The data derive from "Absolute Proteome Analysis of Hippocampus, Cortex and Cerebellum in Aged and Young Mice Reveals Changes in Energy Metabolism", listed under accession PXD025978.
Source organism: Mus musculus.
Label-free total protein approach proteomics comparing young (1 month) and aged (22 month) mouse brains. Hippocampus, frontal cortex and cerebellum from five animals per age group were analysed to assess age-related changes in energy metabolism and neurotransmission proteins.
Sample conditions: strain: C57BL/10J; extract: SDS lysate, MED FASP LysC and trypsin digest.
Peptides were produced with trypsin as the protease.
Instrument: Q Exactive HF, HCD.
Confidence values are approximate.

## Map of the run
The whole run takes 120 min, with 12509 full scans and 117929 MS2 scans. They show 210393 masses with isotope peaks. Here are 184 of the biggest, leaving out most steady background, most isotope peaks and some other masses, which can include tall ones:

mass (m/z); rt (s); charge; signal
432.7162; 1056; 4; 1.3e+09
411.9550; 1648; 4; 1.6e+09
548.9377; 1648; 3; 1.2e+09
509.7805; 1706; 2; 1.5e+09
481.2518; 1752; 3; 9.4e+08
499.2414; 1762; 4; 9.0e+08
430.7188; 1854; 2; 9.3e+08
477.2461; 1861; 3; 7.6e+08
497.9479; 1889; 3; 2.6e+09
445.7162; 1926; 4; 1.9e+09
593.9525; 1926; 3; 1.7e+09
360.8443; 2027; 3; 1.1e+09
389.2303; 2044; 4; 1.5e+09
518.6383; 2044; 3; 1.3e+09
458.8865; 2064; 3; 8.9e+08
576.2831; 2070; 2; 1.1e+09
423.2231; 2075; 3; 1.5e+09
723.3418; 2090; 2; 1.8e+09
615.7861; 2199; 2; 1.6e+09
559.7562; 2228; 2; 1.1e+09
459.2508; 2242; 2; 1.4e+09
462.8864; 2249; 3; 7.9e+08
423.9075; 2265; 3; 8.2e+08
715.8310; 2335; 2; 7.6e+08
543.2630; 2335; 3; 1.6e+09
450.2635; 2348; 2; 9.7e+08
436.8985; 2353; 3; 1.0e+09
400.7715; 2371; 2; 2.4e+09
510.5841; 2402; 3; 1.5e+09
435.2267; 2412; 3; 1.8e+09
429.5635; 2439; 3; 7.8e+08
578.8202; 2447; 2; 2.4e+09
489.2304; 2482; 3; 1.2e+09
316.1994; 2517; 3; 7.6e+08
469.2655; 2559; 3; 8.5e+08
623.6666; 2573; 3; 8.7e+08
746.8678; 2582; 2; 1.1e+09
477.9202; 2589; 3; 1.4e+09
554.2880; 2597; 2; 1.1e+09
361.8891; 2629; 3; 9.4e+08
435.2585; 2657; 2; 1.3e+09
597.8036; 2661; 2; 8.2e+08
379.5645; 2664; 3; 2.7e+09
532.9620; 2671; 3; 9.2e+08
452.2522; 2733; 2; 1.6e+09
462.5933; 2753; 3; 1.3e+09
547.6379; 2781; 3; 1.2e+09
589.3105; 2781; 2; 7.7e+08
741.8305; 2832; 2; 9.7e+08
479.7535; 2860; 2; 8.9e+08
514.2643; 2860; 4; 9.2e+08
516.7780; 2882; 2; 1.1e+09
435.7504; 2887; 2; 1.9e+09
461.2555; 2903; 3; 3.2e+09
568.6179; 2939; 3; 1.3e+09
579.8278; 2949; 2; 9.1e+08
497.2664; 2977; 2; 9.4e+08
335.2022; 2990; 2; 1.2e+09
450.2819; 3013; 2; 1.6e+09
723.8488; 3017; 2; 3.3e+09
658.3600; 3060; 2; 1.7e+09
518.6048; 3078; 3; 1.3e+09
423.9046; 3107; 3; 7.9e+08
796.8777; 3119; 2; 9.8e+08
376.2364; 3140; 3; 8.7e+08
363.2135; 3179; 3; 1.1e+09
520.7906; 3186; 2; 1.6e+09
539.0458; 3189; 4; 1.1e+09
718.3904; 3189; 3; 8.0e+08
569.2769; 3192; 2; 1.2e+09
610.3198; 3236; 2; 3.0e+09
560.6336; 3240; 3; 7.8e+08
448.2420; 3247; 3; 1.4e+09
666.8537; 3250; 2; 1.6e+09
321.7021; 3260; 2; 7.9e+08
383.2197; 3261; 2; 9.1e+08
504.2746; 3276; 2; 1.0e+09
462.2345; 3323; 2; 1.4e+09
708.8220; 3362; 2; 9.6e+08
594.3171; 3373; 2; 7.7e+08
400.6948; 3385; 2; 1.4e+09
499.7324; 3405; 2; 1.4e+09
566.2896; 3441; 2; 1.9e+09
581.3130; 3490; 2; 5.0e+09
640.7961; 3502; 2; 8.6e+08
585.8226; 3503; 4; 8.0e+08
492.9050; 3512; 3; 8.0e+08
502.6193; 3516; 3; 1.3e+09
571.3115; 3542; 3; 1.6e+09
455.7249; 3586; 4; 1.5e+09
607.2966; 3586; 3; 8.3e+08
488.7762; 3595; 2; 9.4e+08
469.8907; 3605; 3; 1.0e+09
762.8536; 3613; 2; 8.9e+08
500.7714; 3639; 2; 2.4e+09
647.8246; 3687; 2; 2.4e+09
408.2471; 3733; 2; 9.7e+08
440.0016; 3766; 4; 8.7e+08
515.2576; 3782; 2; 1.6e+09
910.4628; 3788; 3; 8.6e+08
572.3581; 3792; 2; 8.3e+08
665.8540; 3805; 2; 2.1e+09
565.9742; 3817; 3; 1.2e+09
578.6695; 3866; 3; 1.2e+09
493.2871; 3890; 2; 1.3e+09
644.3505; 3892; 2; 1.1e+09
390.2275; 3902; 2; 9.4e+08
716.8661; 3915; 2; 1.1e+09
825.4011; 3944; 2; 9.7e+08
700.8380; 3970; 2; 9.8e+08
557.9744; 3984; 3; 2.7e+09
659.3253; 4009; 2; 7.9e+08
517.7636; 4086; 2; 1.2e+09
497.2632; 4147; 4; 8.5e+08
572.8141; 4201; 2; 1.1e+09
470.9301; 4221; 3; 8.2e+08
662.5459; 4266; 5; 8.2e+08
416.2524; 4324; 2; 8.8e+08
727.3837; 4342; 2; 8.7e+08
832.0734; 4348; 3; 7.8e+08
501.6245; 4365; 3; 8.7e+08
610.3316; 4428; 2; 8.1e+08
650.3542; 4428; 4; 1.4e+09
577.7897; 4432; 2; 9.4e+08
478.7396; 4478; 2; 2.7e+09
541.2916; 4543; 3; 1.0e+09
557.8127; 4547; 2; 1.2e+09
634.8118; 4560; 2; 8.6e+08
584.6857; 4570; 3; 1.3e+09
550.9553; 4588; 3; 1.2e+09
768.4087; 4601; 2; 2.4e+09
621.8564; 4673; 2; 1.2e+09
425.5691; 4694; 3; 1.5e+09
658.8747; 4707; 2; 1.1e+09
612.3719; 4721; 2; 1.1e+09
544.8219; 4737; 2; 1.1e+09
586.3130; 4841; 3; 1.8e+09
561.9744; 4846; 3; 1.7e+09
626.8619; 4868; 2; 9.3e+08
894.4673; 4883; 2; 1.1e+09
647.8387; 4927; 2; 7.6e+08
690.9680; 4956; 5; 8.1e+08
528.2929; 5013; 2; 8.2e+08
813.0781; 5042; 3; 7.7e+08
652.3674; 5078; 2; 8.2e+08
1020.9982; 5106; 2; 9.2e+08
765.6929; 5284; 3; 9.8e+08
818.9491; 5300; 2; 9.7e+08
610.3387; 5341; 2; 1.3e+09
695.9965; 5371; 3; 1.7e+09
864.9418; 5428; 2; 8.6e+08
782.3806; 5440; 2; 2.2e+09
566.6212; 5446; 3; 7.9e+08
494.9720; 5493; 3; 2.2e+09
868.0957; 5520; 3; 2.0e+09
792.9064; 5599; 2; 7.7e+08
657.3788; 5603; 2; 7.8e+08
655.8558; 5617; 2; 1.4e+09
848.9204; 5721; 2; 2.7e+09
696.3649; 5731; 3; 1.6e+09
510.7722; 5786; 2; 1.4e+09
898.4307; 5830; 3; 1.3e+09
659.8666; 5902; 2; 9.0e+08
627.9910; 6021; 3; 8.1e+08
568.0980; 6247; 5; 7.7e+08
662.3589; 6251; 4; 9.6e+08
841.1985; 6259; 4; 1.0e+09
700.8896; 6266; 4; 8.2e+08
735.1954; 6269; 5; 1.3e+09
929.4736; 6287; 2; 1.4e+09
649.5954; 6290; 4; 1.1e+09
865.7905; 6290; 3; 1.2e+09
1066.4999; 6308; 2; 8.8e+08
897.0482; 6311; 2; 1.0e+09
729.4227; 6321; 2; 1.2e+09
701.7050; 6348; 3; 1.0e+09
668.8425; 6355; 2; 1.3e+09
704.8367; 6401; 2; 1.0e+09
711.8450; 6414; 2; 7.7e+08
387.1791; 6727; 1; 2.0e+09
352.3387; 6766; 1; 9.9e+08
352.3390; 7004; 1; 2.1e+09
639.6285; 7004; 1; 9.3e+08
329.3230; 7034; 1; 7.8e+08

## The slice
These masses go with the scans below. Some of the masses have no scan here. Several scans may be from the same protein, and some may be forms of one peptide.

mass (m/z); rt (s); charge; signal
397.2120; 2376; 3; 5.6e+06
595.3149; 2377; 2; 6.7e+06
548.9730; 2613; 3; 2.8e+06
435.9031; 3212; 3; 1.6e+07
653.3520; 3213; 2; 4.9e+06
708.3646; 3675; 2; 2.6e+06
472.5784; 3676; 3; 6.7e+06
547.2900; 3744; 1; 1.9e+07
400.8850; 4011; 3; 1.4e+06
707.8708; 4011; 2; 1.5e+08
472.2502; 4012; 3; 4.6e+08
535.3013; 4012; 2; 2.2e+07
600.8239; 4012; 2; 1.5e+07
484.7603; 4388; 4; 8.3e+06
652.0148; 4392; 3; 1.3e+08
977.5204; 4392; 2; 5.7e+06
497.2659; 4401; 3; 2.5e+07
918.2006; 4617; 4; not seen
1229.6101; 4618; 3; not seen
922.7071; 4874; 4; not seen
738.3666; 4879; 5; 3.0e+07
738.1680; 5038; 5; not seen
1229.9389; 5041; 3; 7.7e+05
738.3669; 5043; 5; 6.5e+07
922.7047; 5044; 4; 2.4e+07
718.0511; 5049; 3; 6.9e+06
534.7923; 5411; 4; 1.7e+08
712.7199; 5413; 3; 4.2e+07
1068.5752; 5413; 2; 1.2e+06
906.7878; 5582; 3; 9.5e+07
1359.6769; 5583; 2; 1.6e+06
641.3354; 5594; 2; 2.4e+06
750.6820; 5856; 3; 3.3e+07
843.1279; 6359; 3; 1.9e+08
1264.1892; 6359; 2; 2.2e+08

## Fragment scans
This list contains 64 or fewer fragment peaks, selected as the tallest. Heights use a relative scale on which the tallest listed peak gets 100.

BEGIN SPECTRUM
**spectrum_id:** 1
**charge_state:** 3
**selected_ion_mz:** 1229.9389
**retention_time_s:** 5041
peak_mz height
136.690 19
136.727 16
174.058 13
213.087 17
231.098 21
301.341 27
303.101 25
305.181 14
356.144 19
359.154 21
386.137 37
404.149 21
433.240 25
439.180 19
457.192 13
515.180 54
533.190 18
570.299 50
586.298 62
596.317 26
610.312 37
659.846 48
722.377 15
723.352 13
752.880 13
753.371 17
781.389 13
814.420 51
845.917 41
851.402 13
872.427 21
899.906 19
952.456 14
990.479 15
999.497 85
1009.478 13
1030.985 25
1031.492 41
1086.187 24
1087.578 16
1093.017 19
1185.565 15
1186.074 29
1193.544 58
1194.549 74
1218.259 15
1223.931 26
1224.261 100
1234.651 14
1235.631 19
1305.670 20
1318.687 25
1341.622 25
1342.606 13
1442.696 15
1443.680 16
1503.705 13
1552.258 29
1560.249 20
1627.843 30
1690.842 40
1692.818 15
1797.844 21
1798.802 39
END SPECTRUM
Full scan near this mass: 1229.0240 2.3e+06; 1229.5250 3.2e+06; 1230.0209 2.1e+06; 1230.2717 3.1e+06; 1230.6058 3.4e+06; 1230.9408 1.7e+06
Putative IDs: {"SGARVDHQTGPIVWGEPGTN(+0.98)GQHAFYQLIHQGTK": "98%"}
Source protein: Glucose-6-phosphate isomerase (Gpi, P06745)
Fragment ions:
305.18	y3
433.24	y4
570.30	y5
1087.58	y9
1234.65	y10
1627.84	y14
814.42	y14++
999.50	y18++
1185.57	y21++
586.30	b6
723.35	b7
851.40	b8
952.46	b9
1009.48	b10
610.31	b12++
1318.69	b13
659.85	b13++
752.88	b14++
781.39	b15++
1690.84	b16
845.92	b16++
1030.99	b20++
990.48	y18-H2O++
1223.93	prec-H2O+++
1224.26	prec-NH3+++
1031.49	b20++ isotope
1186.07	y21++ isotope

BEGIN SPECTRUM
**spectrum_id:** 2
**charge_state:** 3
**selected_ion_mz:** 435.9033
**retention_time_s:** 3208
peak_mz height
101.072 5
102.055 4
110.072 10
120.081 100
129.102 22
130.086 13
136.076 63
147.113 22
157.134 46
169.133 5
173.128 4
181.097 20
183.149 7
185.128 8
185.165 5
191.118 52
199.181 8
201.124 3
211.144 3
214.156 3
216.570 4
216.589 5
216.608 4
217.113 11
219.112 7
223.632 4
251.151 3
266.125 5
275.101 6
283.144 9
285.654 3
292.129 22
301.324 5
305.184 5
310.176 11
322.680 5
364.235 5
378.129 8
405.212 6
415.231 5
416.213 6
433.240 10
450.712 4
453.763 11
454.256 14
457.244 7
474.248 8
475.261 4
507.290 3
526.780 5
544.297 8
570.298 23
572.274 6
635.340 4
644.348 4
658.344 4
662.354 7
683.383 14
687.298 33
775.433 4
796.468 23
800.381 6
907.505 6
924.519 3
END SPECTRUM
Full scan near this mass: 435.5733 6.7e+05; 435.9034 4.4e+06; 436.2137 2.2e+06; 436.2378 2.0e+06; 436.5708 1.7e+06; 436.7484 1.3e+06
Compared with scan 1, this peptide measures about 2382.11 Da lighter. The peaks in common include scan 1's y3, y4 and y5.
Putative IDs: {"AFYQLIHQGTK": "99%"}
Source protein: Glucose-6-phosphate isomerase (Gpi, P06745)
Fragment ions:
147.11	y1
305.18	y3
433.24	y4
570.30	y5
285.65	y5++
683.38	y6
796.47	y7
924.52	y8
544.30	y9++
219.11	b2
129.10	y1-H2O
130.09	y1-NH3
415.23	y4-H2O
416.21	y4-NH3
907.51	y8-NH3
453.76	y8-H2O++
454.26	y8-NH3++
191.12	a2
251.15	internal IH
266.13	internal HQ
292.13	internal YQ
364.24	internal LIH
405.21	internal YQL
101.07	Q immonium
110.07	H immonium
120.08	F immonium
136.08	Y immonium

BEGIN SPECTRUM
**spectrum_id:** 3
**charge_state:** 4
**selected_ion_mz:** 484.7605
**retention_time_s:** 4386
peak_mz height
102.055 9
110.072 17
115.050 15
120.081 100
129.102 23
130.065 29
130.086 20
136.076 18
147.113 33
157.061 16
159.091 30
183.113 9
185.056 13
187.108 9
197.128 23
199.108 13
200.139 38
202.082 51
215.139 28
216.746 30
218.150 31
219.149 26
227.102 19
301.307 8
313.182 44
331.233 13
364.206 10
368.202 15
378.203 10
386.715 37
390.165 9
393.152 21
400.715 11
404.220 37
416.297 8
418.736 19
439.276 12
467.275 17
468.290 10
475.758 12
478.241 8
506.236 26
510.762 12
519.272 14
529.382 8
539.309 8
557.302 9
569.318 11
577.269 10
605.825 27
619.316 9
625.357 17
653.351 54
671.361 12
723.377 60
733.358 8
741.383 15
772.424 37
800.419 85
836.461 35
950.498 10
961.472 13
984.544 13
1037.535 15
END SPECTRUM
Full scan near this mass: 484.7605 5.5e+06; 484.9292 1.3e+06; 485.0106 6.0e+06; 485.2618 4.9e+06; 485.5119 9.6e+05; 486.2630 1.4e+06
Putative IDs: {"GGPRVWFVSNID(-18.01)GTHIAK": "55%", "GGPRVWFVSNIDGT(-18.01)HIAK": "30%", "another sequence or form": "15%"}
Positional isomers that this scan does not fully resolve.
Source protein: Glucose-6-phosphate isomerase (Gpi, P06745)
Fragment ions (top candidate):
147.11	y1
218.15	y2
331.23	y3
468.29	y4
723.38	y7
836.46	y8
418.74	y8++
950.50	y9
475.76	y9++
1037.54	y10
519.27	y10++
115.05	b2
368.20	b4
467.28	b5
653.35	b6
800.42	b7
400.72	b7++
129.10	y1-H2O
130.09	y1-NH3
200.14	y2-H2O
510.76	y10-NH3++
439.28	a5
625.36	a6
772.42	a7
187.11	internal VS
202.08	internal SN
393.15	internal D(-18.01)GTH
539.31	internal PRVW
110.07	H immonium
120.08	F immonium
159.09	W immonium

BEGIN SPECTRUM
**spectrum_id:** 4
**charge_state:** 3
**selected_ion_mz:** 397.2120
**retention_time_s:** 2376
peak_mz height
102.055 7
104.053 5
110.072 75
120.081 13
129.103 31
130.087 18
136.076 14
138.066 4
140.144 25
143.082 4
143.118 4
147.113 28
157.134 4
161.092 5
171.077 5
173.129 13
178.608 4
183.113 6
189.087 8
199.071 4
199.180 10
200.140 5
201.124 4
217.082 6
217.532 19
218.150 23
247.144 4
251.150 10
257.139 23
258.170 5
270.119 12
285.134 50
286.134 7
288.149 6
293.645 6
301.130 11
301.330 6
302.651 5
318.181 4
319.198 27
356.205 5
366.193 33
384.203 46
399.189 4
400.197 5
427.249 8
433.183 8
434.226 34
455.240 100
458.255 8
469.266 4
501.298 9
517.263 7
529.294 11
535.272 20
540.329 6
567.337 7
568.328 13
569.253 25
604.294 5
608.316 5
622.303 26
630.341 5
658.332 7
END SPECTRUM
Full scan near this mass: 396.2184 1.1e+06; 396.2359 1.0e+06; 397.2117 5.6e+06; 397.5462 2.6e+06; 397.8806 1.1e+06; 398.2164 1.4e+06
Putative IDs: {"HFVALSTN(+0.98)TAK": "99%"}
Source protein: Glucose-6-phosphate isomerase (Gpi, P06745)
Fragment ions:
147.11	y1
218.15	y2
319.20	y3
434.23	y4
535.27	y5
622.30	y6
285.13	b2
384.20	b3
455.24	b4
568.33	b5
129.10	y1-H2O
130.09	y1-NH3
200.14	y2-H2O
201.12	y2-NH3
517.26	y5-H2O
604.29	y6-H2O
302.65	y6-H2O++
366.19	b3-H2O
257.14	a2
356.21	a3
540.33	a5
161.09	internal ST-CO
171.08	internal ST-H2O
189.09	internal ST
199.07	internal TN(+0.98)-H2O
217.08	internal TN(+0.98)
247.14	internal FV
318.18	internal FVA
110.07	H immonium
120.08	F immonium

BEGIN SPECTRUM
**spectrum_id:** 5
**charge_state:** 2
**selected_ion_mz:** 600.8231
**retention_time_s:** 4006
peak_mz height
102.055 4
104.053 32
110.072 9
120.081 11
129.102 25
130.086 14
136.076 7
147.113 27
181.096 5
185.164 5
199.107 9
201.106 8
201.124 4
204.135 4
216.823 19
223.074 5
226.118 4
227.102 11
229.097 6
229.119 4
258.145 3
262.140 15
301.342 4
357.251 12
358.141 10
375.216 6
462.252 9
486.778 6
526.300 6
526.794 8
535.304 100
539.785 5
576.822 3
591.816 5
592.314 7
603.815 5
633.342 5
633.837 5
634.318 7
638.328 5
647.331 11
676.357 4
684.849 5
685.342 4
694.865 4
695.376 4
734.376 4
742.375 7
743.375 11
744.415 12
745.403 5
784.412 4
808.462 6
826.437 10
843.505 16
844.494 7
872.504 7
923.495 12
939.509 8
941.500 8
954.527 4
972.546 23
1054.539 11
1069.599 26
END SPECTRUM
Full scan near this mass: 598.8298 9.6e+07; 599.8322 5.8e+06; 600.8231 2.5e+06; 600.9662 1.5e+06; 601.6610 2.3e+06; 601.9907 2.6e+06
Putative IDs: {"MPEVNRVLDK": "99%"}
Source protein: Glucose-6-phosphate isomerase (Gpi, P06745)
Fragment ions:
147.11	y1
262.14	y2
843.51	y7
972.55	y8
486.78	y8++
1069.60	y9
535.30	y9++
358.14	b3
939.51	b8
1054.54	b9
129.10	y1-H2O
130.09	y1-NH3
954.53	y8-H2O
526.30	y9-H2O++
526.79	y9-NH3++
201.11	a2
591.82	prec-H2O++
592.31	prec-NH3++
199.11	internal PE-CO
201.12	internal EV-CO
227.10	internal PE
229.12	internal EV
102.06	E immonium
104.05	M immonium

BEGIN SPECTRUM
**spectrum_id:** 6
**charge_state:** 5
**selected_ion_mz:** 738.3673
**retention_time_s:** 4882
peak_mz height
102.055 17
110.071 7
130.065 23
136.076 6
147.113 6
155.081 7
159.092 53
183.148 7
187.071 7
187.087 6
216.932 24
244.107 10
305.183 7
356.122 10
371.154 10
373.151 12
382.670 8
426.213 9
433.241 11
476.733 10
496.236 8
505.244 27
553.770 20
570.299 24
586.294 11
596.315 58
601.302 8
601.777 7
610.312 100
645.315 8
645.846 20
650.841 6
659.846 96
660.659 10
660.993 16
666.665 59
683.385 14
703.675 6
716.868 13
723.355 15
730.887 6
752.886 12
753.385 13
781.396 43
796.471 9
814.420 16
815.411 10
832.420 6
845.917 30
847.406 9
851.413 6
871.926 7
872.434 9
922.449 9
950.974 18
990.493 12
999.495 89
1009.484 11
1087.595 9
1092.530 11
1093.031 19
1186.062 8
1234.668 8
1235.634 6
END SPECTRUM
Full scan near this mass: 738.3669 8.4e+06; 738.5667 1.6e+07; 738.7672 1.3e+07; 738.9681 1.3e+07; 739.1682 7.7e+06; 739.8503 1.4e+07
Same neutral mass as scan 1, in a different charge state, but 3 min earlier. Shared peaks include that scan's b16++, y3, y4, y5, y9, y10, y14++ and y18++.
Putative IDs: {"SGARVDHQTGPIVWGEPGTN(+0.98)GQHAFYQLIHQGTK": "98%"}
Source protein: Glucose-6-phosphate isomerase (Gpi, P06745)
Fragment ions:
147.11	y1
305.18	y3
433.24	y4
570.30	y5
683.39	y6
796.47	y7
1087.60	y9
1234.67	y10
814.42	y14++
871.93	y15++
922.45	y16++
950.97	y17++
999.50	y18++
666.67	y18+++
1092.53	y20++
586.29	b6
723.36	b7
851.41	b8
426.21	b8++
476.73	b9++
1009.48	b10
505.24	b10++
553.77	b11++
610.31	b12++
659.85	b13++
752.89	b14++
781.40	b15++
845.92	b16++
990.49	y18-H2O++
496.24	b10-H2O++
601.30	b12-H2O++
650.84	b13-H2O++
155.08	internal GP
187.07	internal GE
244.11	internal WG
371.15	internal PGTN(+0.98)
373.15	internal WGE
102.06	E immonium
110.07	H immonium
136.08	Y immonium
159.09	W immonium
753.39	b14++ isotope
872.43	y15++ isotope
1093.03	y20++ isotope

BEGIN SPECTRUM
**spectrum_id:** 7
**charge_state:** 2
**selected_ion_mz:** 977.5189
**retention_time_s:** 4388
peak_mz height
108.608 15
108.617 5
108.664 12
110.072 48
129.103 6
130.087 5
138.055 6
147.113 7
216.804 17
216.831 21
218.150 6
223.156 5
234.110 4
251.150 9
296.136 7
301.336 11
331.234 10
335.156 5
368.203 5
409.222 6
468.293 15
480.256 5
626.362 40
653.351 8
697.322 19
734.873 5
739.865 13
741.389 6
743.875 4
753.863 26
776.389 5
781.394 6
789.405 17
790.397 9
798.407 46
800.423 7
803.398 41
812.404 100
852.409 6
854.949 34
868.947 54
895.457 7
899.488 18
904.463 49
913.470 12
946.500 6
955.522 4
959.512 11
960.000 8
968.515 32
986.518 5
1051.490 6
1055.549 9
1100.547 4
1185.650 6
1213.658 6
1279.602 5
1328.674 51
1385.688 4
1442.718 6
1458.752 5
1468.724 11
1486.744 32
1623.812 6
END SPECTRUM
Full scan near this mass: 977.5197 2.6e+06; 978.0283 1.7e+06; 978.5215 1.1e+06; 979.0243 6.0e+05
Putative IDs: {"GGPRVWFVSNIDGTHIAK": "99%"}
Source protein: Glucose-6-phosphate isomerase (Gpi, P06745)
Fragment ions:
147.11	y1
218.15	y2
331.23	y3
468.29	y4
626.36	y6
741.39	y7
968.52	y9
1055.55	y10
368.20	b4
653.35	b6
800.42	b7
899.49	b8
986.52	b9
1213.66	b11
1328.67	b12
1385.69	b13
1486.74	b14
743.88	b14++
1623.81	b15
812.40	b15++
868.95	b16++
904.46	b17++
129.10	y1-H2O
130.09	y1-NH3
1468.72	b14-H2O
734.87	b14-H2O++
803.40	b15-H2O++
895.46	b17-H2O++
1185.65	a11
1458.75	a14
223.16	internal HI-CO
251.15	internal HI
296.14	internal GTH
409.22	internal GTHI
110.07	H immonium

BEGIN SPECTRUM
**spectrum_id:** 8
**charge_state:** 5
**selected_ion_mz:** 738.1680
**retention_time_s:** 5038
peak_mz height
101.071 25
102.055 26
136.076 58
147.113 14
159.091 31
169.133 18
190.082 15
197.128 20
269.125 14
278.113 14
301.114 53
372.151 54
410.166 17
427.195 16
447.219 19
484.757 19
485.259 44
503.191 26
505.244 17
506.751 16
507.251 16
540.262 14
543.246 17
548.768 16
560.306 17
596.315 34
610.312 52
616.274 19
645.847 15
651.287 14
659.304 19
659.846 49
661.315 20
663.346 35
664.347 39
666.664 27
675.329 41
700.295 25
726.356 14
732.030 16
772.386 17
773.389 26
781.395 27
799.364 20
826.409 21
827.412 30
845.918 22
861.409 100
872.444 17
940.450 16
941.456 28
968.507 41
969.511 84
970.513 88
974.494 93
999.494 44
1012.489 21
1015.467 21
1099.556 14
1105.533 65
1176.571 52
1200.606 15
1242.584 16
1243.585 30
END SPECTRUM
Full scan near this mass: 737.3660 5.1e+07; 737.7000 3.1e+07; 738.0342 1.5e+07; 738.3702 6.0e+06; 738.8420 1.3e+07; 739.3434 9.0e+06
Against scan 1, the neutral mass is about 0.99 Da lighter. The peaks in common include scan 1's b12++, b13++, b15++ and b16++.
Putative IDs: {"SGARVDHQTGPIVWGEPGTNGQHAFYQLIHQGTK": "60%", "another sequence or form": "40%"}
Source protein: Glucose-6-phosphate isomerase (Gpi, P06745), if the peptide is right
Fragment ions:
147.11	y1
1200.61	y33+++
505.24	b10++
610.31	b12++
659.85	b13++
781.40	b15++
845.92	b16++
772.39	b15-H2O++
101.07	Q immonium
102.06	E immonium
136.08	Y immonium
159.09	W immonium
Further peaks fit a co-eluting peptide: DGQAMLWDLNEGK, charge 2, m/z 738.84; its peaks: b3 301.11, b4 372.15, y4 447.22, b5 503.19, y5 560.31, b6 616.27, y6 675.33, y7 861.41, y8 974.49, y9 1105.53, y10 1176.57

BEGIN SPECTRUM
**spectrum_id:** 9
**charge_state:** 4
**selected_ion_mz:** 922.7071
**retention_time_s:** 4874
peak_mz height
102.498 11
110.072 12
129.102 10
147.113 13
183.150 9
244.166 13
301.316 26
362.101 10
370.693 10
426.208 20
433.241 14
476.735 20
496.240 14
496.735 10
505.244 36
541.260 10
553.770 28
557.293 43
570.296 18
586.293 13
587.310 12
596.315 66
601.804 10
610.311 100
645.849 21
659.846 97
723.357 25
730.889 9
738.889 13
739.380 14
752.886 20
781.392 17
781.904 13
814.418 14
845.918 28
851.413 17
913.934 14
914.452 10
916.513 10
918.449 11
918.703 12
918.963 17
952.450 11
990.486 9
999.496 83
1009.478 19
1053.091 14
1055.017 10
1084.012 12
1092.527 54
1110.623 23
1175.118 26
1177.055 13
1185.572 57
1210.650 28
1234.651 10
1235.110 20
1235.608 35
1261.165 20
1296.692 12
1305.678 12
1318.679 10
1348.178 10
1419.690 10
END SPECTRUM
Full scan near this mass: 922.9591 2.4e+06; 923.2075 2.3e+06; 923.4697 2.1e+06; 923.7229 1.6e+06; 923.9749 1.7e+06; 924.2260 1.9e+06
Same neutral mass as scan 6, at another charge and at about the same time. Shared peaks include that scan's b16++, y1, y4, y5, y10, y14++, y18++ and y20++.
Putative IDs: {"SGARVDHQTGPIVWGEPGTN(+0.98)GQHAFYQLIHQGTK": "95%"}
Source protein: Glucose-6-phosphate isomerase (Gpi, P06745)
Fragment ions:
147.11	y1
433.24	y4
570.30	y5
1234.65	y10
1305.68	y11
814.42	y14++
999.50	y18++
1092.53	y20++
1185.57	y21++
1235.11	y22++
586.29	b6
723.36	b7
851.41	b8
426.21	b8++
952.45	b9
476.74	b9++
1009.48	b10
505.24	b10++
553.77	b11++
610.31	b12++
1318.68	b13
659.85	b13++
752.89	b14++
781.39	b15++
845.92	b16++
129.10	y1-H2O
990.49	y18-H2O++
1055.02	y19-H2O++
1084.01	y20-NH3++
1177.06	y21-NH3++
496.24	b10-H2O++
496.74	b10-NH3++
601.80	b12-NH3++
913.93	b18-H2O++
914.45	b18-NH3++
918.45	prec-NH3++++
110.07	H immonium
918.70	prec-NH3++++ isotope
1235.61	y22++ isotope

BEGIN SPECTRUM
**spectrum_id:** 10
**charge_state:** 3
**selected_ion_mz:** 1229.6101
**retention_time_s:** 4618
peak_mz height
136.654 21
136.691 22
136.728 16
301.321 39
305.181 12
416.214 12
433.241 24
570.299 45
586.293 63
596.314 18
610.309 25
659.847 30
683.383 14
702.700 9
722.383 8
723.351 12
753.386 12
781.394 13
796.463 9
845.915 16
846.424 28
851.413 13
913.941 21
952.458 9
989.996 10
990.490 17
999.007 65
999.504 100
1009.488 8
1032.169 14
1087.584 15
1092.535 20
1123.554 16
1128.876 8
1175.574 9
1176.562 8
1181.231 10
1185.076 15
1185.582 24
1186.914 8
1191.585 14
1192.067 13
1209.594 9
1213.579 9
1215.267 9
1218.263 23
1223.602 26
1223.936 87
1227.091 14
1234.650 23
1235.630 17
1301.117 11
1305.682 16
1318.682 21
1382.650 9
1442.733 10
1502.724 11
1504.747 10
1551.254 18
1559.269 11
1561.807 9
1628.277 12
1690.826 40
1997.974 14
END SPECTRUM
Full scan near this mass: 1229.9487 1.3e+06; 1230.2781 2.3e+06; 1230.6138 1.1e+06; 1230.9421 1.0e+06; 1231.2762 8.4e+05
Against scan 1, the neutral mass is about 0.99 Da lighter. The peaks in common include scan 1's b15++, b16, b16++, y3, y4, y5, y9 and y10. Shifted by that mass, divided by the ion's charge: that scan's y18++ to 999.01, y21++ to 1185.08.
Putative IDs: {"SGARVDHQTGPIVWGEPGTNGQHAFYQLIHQGTK": "99%"}
Source protein: Glucose-6-phosphate isomerase (Gpi, P06745)
Fragment ions:
305.18	y3
433.24	y4
570.30	y5
683.38	y6
796.46	y7
1087.58	y9
1234.65	y10
1305.68	y11
1442.73	y12
999.01	y18++
1185.08	y21++
1551.25	y28++
586.29	b6
723.35	b7
851.41	b8
952.46	b9
1009.49	b10
610.31	b12++
1318.68	b13
659.85	b13++
1504.75	b14
1561.81	b15
781.39	b15++
1690.83	b16
845.92	b16++
1191.59	b23++
1227.09	b24++
1502.72	b28++
1559.27	b29++
416.21	y4-NH3
990.00	y18-H2O++
990.49	y18-NH3++
1176.56	y21-NH3++
913.94	b18-H2O++
1223.60	prec-H2O+++
1223.94	prec-NH3+++
846.42	b16++ isotope
999.50	y18++ isotope
1185.58	y21++ isotope

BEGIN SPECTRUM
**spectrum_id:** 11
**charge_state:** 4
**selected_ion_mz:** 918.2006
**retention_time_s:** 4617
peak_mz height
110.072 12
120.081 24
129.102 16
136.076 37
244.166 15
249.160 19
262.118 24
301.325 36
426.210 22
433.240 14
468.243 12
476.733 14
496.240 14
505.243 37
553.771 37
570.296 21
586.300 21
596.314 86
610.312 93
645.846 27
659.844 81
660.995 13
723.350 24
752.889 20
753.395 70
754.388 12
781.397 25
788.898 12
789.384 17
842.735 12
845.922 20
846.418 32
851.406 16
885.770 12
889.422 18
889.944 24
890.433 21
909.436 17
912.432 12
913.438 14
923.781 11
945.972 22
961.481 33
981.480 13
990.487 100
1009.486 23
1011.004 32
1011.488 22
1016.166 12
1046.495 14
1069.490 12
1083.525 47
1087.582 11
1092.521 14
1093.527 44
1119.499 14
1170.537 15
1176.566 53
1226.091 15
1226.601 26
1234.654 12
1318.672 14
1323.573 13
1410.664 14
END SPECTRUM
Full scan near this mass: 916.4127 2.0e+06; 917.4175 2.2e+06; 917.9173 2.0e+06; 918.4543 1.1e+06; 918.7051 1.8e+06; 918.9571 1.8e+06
Putative IDs: {"SGARVDHQTGPIVWGEPGTN(-17.03)GQHAFYQLIHQGTK": "30%", "SGARVDHQTGPIVWGEPGTNGQ(-17.03)HAFYQLIHQGTK": "5%", "another sequence or form": "65%"}
Positional isomers that this scan does not fully resolve.
Source protein: Glucose-6-phosphate isomerase (Gpi, P06745), if the peptide is right
Fragment ions (top candidate):
433.24	y4
570.30	y5
1087.58	y9
1234.65	y10
913.44	y16++
990.49	y18++
1083.53	y20++
1176.57	y21++
1226.09	y22++
586.30	b6
723.35	b7
851.41	b8
426.21	b8++
476.73	b9++
1009.49	b10
505.24	b10++
553.77	b11++
610.31	b12++
1318.67	b13
659.84	b13++
752.89	b14++
781.40	b15++
845.92	b16++
129.10	y1-H2O
981.48	y18-H2O++
1046.50	y19-NH3++
496.24	b10-H2O++
110.07	H immonium
120.08	F immonium
136.08	Y immonium
846.42	b16++ isotope
1226.60	y22++ isotope

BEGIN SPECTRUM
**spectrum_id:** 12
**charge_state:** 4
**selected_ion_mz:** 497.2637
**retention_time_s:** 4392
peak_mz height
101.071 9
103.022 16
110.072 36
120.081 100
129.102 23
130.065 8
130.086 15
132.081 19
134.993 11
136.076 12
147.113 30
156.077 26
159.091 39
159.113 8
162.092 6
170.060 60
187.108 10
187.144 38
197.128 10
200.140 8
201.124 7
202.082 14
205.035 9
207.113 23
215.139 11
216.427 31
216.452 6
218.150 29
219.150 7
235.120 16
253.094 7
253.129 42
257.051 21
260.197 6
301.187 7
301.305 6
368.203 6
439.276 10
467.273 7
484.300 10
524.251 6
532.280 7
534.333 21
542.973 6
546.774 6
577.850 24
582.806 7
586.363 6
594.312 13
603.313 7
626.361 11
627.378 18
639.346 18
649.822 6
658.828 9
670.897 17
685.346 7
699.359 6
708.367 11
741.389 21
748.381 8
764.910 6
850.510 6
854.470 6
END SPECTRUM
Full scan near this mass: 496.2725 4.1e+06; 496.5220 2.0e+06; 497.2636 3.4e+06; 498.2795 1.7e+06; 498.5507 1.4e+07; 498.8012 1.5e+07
Putative IDs: {"GGPRVW(+31.99)FVSNIDGTHIAK": "40%", "another sequence or form": "60%"}
Source protein: Glucose-6-phosphate isomerase (Gpi, P06745), if the peptide is right
Fragment ions:
147.11	y1
218.15	y2
626.36	y6
741.39	y7
854.47	y8
368.20	b4
467.27	b5
685.35	b6
129.10	y1-H2O
130.09	y1-NH3
200.14	y2-H2O
201.12	y2-NH3
439.28	a5
110.07	H immonium
120.08	F immonium
159.09	W immonium

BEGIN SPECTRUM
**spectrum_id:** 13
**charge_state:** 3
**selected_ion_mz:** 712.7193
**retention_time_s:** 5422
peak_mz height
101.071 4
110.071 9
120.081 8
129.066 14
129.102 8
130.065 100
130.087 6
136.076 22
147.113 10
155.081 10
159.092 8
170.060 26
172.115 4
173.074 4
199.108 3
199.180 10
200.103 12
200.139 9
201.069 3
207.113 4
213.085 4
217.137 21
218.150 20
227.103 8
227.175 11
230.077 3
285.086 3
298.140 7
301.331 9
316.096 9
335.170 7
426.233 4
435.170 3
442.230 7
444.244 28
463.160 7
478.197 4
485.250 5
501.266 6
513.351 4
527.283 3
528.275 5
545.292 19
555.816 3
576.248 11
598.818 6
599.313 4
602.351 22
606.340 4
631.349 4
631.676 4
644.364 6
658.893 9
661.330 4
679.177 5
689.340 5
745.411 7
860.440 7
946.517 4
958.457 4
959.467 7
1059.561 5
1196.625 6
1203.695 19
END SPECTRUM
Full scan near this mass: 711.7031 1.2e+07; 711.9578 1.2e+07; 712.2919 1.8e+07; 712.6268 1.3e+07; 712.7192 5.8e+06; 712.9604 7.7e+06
Putative IDs: {"MIPCDFLIPVQTQHPIRK": "90%"}
Source protein: Glucose-6-phosphate isomerase (Gpi, P06745)
Fragment ions:
147.11	y1
513.35	y4
1203.70	y10
602.35	y10++
658.89	y11++
946.52	y16++
631.35	y16+++
129.10	y1-H2O
130.09	y1-NH3
200.14	y3-NH3++
217.14	a2
101.07	Q immonium
110.07	H immonium
120.08	F immonium

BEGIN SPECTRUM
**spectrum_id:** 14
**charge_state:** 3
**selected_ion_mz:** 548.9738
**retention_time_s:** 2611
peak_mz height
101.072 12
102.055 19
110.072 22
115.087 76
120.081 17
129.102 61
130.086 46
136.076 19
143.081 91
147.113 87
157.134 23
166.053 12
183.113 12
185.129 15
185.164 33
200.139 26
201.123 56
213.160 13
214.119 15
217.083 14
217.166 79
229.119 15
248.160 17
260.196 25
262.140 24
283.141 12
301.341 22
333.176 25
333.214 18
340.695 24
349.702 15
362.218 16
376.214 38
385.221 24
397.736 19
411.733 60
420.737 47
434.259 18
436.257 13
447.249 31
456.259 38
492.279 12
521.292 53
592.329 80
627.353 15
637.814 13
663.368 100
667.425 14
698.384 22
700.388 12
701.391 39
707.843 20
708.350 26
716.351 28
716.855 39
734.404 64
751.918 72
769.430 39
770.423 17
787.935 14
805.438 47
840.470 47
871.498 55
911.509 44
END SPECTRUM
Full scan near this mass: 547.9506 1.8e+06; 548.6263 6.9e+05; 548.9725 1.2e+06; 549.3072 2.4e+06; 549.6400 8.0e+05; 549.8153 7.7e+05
Putative IDs: {"SAVAKHFVALSTNTAK": "60%", "another sequence or form": "40%"}
Source protein: Glucose-6-phosphate isomerase (Gpi, P06745), if the peptide is right
Fragment ions:
147.11	y1
734.40	y7
805.44	y8
840.47	b8
420.74	b8++
911.51	b9
456.26	b9++
129.10	y1-H2O
130.09	y1-NH3
200.14	y2-H2O
201.12	y2-NH3
411.73	b8-H2O++
447.25	b9-H2O++
110.07	H immonium
120.08	F immonium

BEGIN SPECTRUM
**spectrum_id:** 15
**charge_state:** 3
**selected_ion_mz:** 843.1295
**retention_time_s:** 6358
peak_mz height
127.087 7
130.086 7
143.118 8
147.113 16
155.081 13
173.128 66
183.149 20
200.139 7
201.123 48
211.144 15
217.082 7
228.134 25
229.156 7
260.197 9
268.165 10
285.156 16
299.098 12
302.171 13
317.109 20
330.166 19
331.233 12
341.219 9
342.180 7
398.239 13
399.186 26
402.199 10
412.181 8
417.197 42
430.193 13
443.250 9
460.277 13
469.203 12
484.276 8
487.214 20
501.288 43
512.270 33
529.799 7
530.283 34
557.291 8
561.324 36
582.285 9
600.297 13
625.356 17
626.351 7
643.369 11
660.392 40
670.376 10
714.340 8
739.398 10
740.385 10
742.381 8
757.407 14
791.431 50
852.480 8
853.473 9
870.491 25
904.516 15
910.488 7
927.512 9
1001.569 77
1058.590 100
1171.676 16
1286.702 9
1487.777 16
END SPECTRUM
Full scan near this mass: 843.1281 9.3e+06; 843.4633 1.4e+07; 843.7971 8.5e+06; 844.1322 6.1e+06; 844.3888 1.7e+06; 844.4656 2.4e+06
Putative IDs: {"SITDIINIGIGGSDLGPLMVTEALK": "99%"}
Source protein: Glucose-6-phosphate isomerase (Gpi, P06745)
Fragment ions:
147.11	y1
260.20	y2
331.23	y3
460.28	y4
561.32	y5
660.39	y6
791.43	y7
904.52	y8
1001.57	y9
501.29	y9++
1058.59	y10
529.80	y10++
1171.68	y11
1286.70	y12
1487.78	y15
201.12	b2
302.17	b3
417.20	b4
530.28	b5
643.37	b6
757.41	b7
870.49	b8
927.51	b9
130.09	y1-NH3
443.25	y4-NH3
399.19	b4-H2O
512.27	b5-H2O
625.36	b6-H2O
739.40	b7-H2O
740.39	b7-NH3
852.48	b8-H2O
853.47	b8-NH3
910.49	b9-NH3
173.13	a2
127.09	internal GP-CO
155.08	internal GP
183.15	internal PL-CO
200.14	internal IN-CO
211.14	internal PL
217.08	internal TD
228.13	internal IN
268.17	internal LGP
285.16	internal NIG
317.11	internal GGSD
330.17	internal ITD
341.22	internal IIN
398.24	internal INIG

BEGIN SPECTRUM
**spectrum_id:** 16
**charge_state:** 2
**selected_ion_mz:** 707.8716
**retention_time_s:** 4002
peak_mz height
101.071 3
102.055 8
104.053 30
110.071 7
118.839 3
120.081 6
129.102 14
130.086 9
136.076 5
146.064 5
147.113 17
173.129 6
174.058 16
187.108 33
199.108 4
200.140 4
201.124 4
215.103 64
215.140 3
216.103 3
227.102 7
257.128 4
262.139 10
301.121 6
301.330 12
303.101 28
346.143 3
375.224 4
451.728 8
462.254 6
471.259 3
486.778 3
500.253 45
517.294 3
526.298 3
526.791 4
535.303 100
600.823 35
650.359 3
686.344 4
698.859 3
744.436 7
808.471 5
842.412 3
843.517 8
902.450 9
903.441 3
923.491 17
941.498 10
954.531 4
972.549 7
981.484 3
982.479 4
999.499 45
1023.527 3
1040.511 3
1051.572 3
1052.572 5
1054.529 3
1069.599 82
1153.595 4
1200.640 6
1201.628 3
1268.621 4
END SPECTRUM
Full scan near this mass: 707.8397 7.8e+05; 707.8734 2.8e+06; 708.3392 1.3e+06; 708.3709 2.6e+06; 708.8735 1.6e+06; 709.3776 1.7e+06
Against scan 5, this peptide measures about 214.10 Da heavier. The two peak together, so the shorter may have broken off the longer in the ion source. The peaks in common include that scan's y1, y2, y8, y8++, y9 and y9++. Shifted by that mass: scan 5's b8 to 1153.60 (b10 here), b9 to 1268.62 (b11 here).
Putative IDs: {"DVMPEVNRVLDK": "99%"}
Source protein: Glucose-6-phosphate isomerase (Gpi, P06745)
Fragment ions:
147.11	y1
262.14	y2
375.22	y3
744.44	y6
972.55	y8
486.78	y8++
1069.60	y9
535.30	y9++
1200.64	y10
600.82	y10++
650.36	y11++
215.10	b2
346.14	b3
1040.51	b9
1153.60	b10
1268.62	b11
129.10	y1-H2O
130.09	y1-NH3
954.53	y8-H2O
1052.57	y9-NH3
526.30	y9-H2O++
526.79	y9-NH3++
187.11	a2
698.86	prec-H2O++
199.11	internal PE-CO
227.10	internal PE
102.06	E immonium
104.05	M immonium
216.10	b2 isotope

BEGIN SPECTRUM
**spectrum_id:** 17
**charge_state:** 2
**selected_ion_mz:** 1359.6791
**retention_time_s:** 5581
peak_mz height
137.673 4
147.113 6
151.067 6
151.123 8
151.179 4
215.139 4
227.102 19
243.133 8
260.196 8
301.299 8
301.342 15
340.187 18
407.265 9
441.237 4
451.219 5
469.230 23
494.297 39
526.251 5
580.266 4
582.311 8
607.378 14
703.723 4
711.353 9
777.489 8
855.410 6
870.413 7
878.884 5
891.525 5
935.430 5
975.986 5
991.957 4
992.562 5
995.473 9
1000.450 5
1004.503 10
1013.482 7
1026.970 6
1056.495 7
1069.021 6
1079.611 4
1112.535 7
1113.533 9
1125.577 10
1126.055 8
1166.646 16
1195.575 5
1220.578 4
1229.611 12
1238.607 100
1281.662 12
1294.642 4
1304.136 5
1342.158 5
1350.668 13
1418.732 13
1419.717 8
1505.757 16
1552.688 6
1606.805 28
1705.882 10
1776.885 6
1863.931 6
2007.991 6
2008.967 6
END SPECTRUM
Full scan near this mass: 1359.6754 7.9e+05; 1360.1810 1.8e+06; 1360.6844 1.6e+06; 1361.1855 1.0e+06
Putative IDs: {"IEPELEGSSAVTSHDSSTNGLISFIK": "99%"}
Source protein: Glucose-6-phosphate isomerase (Gpi, P06745)
Fragment ions:
147.11	y1
260.20	y2
407.27	y3
494.30	y4
607.38	y5
777.49	y7
891.53	y8
992.56	y9
1079.61	y10
1166.65	y11
1281.66	y12
1418.73	y13
1505.76	y14
1606.81	y15
1705.88	y16
1776.89	y17
1863.93	y18
975.99	y19++
2007.99	y20
1004.50	y20++
1069.02	y21++
1125.58	y22++
1238.61	y24++
243.13	b2
340.19	b3
469.23	b4
582.31	b5
711.35	b6
855.41	b8
1013.48	b10
1112.54	b11
1552.69	b15
1056.50	b21++
1229.61	y24-H2O++
1294.64	y25-NH3++
451.22	b4-H2O
995.47	b10-H2O
1195.58	b12-H2O
215.14	a2
441.24	a4
1350.67	prec-H2O++
227.10	internal EP
526.25	internal PELEG
1113.53	b11 isotope

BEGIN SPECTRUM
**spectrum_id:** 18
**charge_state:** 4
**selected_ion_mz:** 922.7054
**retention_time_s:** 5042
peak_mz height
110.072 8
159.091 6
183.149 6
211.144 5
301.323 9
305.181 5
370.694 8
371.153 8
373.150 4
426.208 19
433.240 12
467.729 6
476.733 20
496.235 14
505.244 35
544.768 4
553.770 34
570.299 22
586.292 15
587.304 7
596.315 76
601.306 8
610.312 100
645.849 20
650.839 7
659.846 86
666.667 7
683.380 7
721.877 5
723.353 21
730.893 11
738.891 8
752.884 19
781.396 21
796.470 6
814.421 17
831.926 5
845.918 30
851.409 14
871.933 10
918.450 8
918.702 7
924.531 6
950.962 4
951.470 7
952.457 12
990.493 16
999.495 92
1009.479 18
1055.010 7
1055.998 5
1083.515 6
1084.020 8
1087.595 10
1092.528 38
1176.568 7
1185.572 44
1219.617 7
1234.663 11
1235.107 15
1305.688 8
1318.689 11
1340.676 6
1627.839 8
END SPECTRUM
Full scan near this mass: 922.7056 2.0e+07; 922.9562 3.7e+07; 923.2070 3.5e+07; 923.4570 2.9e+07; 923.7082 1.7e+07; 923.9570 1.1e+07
Same neutral mass as scan 1, in a different charge state and at about the same time. Recurring here: that scan's y4, y5, y9, y10, y14, y14++, y18++ and y21++.
Putative IDs: {"SGARVDHQTGPIVWGEPGTN(+0.98)GQHAFYQLIHQGTK": "98%"}
Source protein: Glucose-6-phosphate isomerase (Gpi, P06745)
Fragment ions:
305.18	y3
433.24	y4
570.30	y5
683.38	y6
796.47	y7
924.53	y8
1087.60	y9
1234.66	y10
1305.69	y11
721.88	y12++
1627.84	y14
814.42	y14++
871.93	y15++
950.96	y17++
999.50	y18++
666.67	y18+++
1092.53	y20++
1185.57	y21++
1235.11	y22++
586.29	b6
723.35	b7
851.41	b8
426.21	b8++
952.46	b9
476.73	b9++
1009.48	b10
505.24	b10++
553.77	b11++
1219.62	b12
610.31	b12++
1318.69	b13
659.85	b13++
752.88	b14++
781.40	b15++
845.92	b16++
990.49	y18-H2O++
1055.01	y19-H2O++
1083.52	y20-H2O++
1084.02	y20-NH3++
1176.57	y21-H2O++
467.73	b9-H2O++
496.24	b10-H2O++
544.77	b11-H2O++
601.31	b12-H2O++
650.84	b13-H2O++
918.45	prec-NH3++++
183.15	internal PI-CO
211.14	internal PI
371.15	internal PGTN(+0.98)
373.15	internal WGE
110.07	H immonium
159.09	W immonium
918.70	prec-NH3++++ isotope
951.47	y17++ isotope

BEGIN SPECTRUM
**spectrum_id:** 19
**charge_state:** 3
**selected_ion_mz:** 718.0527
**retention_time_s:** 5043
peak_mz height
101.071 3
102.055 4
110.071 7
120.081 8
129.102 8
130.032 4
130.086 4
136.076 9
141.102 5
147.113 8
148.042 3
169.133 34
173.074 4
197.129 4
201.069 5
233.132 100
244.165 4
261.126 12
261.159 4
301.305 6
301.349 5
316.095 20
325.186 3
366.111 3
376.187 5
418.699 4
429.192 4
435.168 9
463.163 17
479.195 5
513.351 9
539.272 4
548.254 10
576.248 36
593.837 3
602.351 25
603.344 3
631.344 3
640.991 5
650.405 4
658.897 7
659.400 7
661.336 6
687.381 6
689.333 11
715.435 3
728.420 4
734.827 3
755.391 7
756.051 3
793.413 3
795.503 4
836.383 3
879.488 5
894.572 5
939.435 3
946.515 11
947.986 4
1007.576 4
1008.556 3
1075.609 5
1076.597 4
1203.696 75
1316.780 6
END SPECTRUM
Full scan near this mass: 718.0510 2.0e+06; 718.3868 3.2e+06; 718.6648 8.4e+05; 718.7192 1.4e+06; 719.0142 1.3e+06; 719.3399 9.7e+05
Relative to scan 13, the neutral mass is about 16.00 Da heavier. Recurring here: that scan's y1, y4, y10, y10++, y11++, y16++ and y16+++.
Putative IDs: {"M(+15.99)IPCDFLIPVQTQHPIRK": "90%"}
Source protein: Glucose-6-phosphate isomerase (Gpi, P06745)
Fragment ions:
147.11	y1
513.35	y4
650.41	y5
1007.58	y8
1203.70	y10
602.35	y10++
1316.78	y11
658.90	y11++
715.44	y12++
946.52	y16++
631.34	y16+++
261.13	b2
129.10	y1-H2O
130.09	y1-NH3
593.84	y10-NH3++
197.13	b2-CH4SO
233.13	a2
173.07	internal PC-CO
201.07	internal PC
261.16	internal FL
316.10	internal PCD
325.19	internal PVQ
366.11	internal CDF
376.19	internal DFL
463.16	internal PCDF
479.20	internal CDFL
576.25	internal PCDFL
689.33	internal PCDFLI
101.07	Q immonium
110.07	H immonium
120.08	F immonium
659.40	y11++ isotope

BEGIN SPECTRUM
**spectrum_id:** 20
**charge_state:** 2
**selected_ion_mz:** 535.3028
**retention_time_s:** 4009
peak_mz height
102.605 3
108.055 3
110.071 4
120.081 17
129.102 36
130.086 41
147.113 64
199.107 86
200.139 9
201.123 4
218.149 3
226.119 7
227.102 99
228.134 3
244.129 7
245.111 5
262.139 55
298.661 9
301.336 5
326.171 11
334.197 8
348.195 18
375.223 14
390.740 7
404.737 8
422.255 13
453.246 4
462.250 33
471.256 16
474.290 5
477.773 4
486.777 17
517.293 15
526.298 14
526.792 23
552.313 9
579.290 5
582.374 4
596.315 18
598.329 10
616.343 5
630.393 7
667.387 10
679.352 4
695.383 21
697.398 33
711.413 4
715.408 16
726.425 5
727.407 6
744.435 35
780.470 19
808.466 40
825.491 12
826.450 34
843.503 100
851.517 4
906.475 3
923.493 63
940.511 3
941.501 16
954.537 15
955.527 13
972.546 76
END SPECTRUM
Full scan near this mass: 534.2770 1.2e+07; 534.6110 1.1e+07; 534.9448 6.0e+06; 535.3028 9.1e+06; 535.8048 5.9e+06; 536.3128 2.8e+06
Against scan 5, the neutral mass is about 131.04 Da lighter. Shared peaks include scan 5's y1, y2, y7, y8 and y8++. Moved by the same mass: that scan's b3 to 227.10 (b2 here), b8 to 808.47 (b7 here), b9 to 923.49 (b8 here).
Putative IDs: {"PEVNRVLDK": "99%"}
Source protein: Glucose-6-phosphate isomerase (Gpi, P06745)
Fragment ions:
147.11	y1
262.14	y2
375.22	y3
474.29	y4
630.39	y5
744.44	y6
843.50	y7
422.26	y7++
972.55	y8
486.78	y8++
227.10	b2
326.17	b3
596.32	b5
298.66	b5++
695.38	b6
348.20	b6++
808.47	b7
404.74	b7++
923.49	b8
462.25	b8++
129.10	y1-H2O
130.09	y1-NH3
244.13	y2-H2O
245.11	y2-NH3
726.43	y6-H2O
727.41	y6-NH3
825.49	y7-H2O
954.54	y8-H2O
955.53	y8-NH3
477.77	y8-H2O++
579.29	b5-NH3
906.48	b8-NH3
453.25	b8-H2O++
199.11	a2
667.39	a6
780.47	a7
526.30	prec-H2O++
526.79	prec-NH3++

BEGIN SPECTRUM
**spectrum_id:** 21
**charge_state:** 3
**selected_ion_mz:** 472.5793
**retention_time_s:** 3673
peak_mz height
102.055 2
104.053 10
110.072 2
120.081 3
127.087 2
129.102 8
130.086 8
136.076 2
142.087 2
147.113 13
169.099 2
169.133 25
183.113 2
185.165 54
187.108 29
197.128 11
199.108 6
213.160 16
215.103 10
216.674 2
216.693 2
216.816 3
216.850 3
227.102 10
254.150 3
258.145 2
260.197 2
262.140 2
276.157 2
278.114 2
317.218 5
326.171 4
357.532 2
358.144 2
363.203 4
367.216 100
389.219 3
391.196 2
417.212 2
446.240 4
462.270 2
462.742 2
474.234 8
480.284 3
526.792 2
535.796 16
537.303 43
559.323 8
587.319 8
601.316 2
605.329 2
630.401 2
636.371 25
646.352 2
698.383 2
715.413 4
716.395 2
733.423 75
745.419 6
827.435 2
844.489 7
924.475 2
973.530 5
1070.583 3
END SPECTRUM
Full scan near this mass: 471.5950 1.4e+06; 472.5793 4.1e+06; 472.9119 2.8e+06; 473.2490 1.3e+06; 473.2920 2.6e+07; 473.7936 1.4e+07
Against scan 16, the neutral mass is about 0.99 Da heavier. Recurring here: that scan's b2, y1 and y2. Shifted by that mass, divided by the ion's charge: scan 16's y6 to 745.42, y8 to 973.53, y9 to 1070.58, y9++ to 535.80, y10++ to 601.32.
Putative IDs: {"DVMPEVN(+0.98)RVLDK": "98%"}
Source protein: Glucose-6-phosphate isomerase (Gpi, P06745)
Fragment ions:
147.11	y1
262.14	y2
745.42	y6
844.49	y7
973.53	y8
1070.58	y9
535.80	y9++
357.53	y9+++
601.32	y10++
215.10	b2
129.10	y1-H2O
130.09	y1-NH3
526.79	y9-H2O++
187.11	a2
102.06	E immonium
104.05	M immonium

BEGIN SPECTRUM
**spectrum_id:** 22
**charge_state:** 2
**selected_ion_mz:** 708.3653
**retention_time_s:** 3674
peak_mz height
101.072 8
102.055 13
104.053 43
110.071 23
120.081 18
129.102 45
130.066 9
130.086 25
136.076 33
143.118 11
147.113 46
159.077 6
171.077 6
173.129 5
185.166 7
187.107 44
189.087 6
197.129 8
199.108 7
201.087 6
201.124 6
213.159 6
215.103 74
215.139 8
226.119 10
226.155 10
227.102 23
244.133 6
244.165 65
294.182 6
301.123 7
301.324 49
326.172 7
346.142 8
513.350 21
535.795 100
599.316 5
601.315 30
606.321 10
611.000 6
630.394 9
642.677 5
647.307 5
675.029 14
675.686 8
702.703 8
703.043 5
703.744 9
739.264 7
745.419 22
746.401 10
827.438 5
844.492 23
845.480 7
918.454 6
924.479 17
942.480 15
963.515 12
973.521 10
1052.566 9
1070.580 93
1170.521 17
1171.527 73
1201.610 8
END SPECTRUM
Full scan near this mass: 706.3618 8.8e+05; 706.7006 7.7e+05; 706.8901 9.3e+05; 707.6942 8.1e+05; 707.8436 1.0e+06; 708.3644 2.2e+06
Same neutral mass as scan 21, in a different charge state and at about the same time. Shared peaks include scan 21's b2, y1, y6, y7, y8, y9, y9++ and y10++.
Putative IDs: {"DVMPEVN(+0.98)RVLDK": "98%"}
Source protein: Glucose-6-phosphate isomerase (Gpi, P06745)
Fragment ions:
147.11	y1
630.39	y5
745.42	y6
844.49	y7
973.52	y8
1070.58	y9
535.80	y9++
601.32	y10++
215.10	b2
346.14	b3
129.10	y1-H2O
130.09	y1-NH3
1052.57	y9-H2O
187.11	a2
185.17	internal VL-CO
199.11	internal PE-CO
213.16	internal VL
227.10	internal PE
326.17	internal PEV
102.06	E immonium
104.05	M immonium

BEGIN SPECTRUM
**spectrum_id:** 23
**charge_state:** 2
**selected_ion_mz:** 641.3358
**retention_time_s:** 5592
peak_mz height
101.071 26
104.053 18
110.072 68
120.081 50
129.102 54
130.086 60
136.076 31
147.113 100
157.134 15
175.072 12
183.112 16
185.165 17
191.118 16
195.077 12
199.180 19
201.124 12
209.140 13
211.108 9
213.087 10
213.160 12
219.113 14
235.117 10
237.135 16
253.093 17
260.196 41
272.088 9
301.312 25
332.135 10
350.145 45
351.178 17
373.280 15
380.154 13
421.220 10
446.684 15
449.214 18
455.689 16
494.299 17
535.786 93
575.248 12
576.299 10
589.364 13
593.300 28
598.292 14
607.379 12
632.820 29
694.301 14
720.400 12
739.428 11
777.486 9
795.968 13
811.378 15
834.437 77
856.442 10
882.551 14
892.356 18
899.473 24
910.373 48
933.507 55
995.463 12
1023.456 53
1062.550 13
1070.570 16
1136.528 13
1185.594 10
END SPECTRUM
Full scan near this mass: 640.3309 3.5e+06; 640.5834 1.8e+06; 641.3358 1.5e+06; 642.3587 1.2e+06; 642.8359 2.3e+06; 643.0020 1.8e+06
Compared with scan 17, this peptide measures about 1436.69 Da lighter. The peaks in common include scan 17's y1, y2, y4, y5 and y7.
Putative IDs: {"DSSTNGLISFIK": "85%", "another sequence or form": "15%"}
Source protein: Glucose-6-phosphate isomerase (Gpi, P06745)
Fragment ions:
147.11	y1
260.20	y2
494.30	y4
607.38	y5
777.49	y7
129.10	y1-H2O
130.09	y1-NH3
272.09	b3-H2O
175.07	a2
632.82	prec-NH3++
120.08	F immonium

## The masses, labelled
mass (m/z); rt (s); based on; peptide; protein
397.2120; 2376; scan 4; HFVALSTN(+0.98)TAK; Gpi
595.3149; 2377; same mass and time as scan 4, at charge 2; HFVALSTN(+0.98)TAK; Gpi
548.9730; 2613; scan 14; SAVAKHFVALSTNTAK (uncertain); Gpi, if the peptide is right
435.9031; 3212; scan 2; AFYQLIHQGTK; Gpi
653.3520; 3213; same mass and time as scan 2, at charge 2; AFYQLIHQGTK; Gpi
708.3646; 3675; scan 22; DVMPEVN(+0.98)RVLDK; Gpi
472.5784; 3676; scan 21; DVMPEVN(+0.98)RVLDK; Gpi
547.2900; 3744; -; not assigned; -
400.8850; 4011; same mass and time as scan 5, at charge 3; MPEVNRVLDK; Gpi
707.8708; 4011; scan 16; DVMPEVNRVLDK; Gpi
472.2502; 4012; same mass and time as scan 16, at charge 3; DVMPEVNRVLDK; Gpi
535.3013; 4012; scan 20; PEVNRVLDK; Gpi
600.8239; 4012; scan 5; MPEVNRVLDK; Gpi
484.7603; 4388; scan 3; GGPRVWFVSNID(-18.01)GTHIAK (site uncertain); Gpi
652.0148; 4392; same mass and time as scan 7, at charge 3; GGPRVWFVSNIDGTHIAK; Gpi
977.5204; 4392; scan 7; GGPRVWFVSNIDGTHIAK; Gpi
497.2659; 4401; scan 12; GGPRVW(+31.99)FVSNIDGTHIAK (only a guess); Gpi, if the peptide is right
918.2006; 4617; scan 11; SGARVDHQTGPIVWGEPGTN(-17.03)GQHAFYQLIHQGTK (only a guess); Gpi, if the peptide is right
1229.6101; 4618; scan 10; SGARVDHQTGPIVWGEPGTNGQHAFYQLIHQGTK; Gpi
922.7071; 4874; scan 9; SGARVDHQTGPIVWGEPGTN(+0.98)GQHAFYQLIHQGTK; Gpi
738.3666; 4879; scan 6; SGARVDHQTGPIVWGEPGTN(+0.98)GQHAFYQLIHQGTK; Gpi
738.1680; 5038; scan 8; SGARVDHQTGPIVWGEPGTNGQHAFYQLIHQGTK (uncertain); Gpi, if the peptide is right
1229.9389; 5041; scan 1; SGARVDHQTGPIVWGEPGTN(+0.98)GQHAFYQLIHQGTK; Gpi
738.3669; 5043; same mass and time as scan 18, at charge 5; SGARVDHQTGPIVWGEPGTN(+0.98)GQHAFYQLIHQGTK; Gpi
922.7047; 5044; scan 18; SGARVDHQTGPIVWGEPGTN(+0.98)GQHAFYQLIHQGTK; Gpi
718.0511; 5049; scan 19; M(+15.99)IPCDFLIPVQTQHPIRK; Gpi
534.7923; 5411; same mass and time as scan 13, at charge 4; MIPCDFLIPVQTQHPIRK; Gpi
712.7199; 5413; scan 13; MIPCDFLIPVQTQHPIRK; Gpi
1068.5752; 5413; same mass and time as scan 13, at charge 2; MIPCDFLIPVQTQHPIRK; Gpi
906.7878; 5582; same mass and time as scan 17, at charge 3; IEPELEGSSAVTSHDSSTNGLISFIK; Gpi
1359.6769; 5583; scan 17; IEPELEGSSAVTSHDSSTNGLISFIK; Gpi
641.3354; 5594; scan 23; DSSTNGLISFIK; Gpi
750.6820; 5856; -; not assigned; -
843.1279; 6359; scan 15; SITDIINIGIGGSDLGPLMVTEALK; Gpi
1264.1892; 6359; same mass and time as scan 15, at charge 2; SITDIINIGIGGSDLGPLMVTEALK; Gpi

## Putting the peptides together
- Scans 1, 2, 3, 4, 5, 6, 7, 9, 10, 13, 15, 16, 17, 18, 19, 20, 21, 22 and 23: 11 peptides of Glucose-6-phosphate isomerase (Gpi, P06745). These scans cover residues 117-128, 148-172, 177-194, 242-252, 367-418 and 525-550 of its 558 residues. Scans 8, 11, 12 and 14 may belong here too.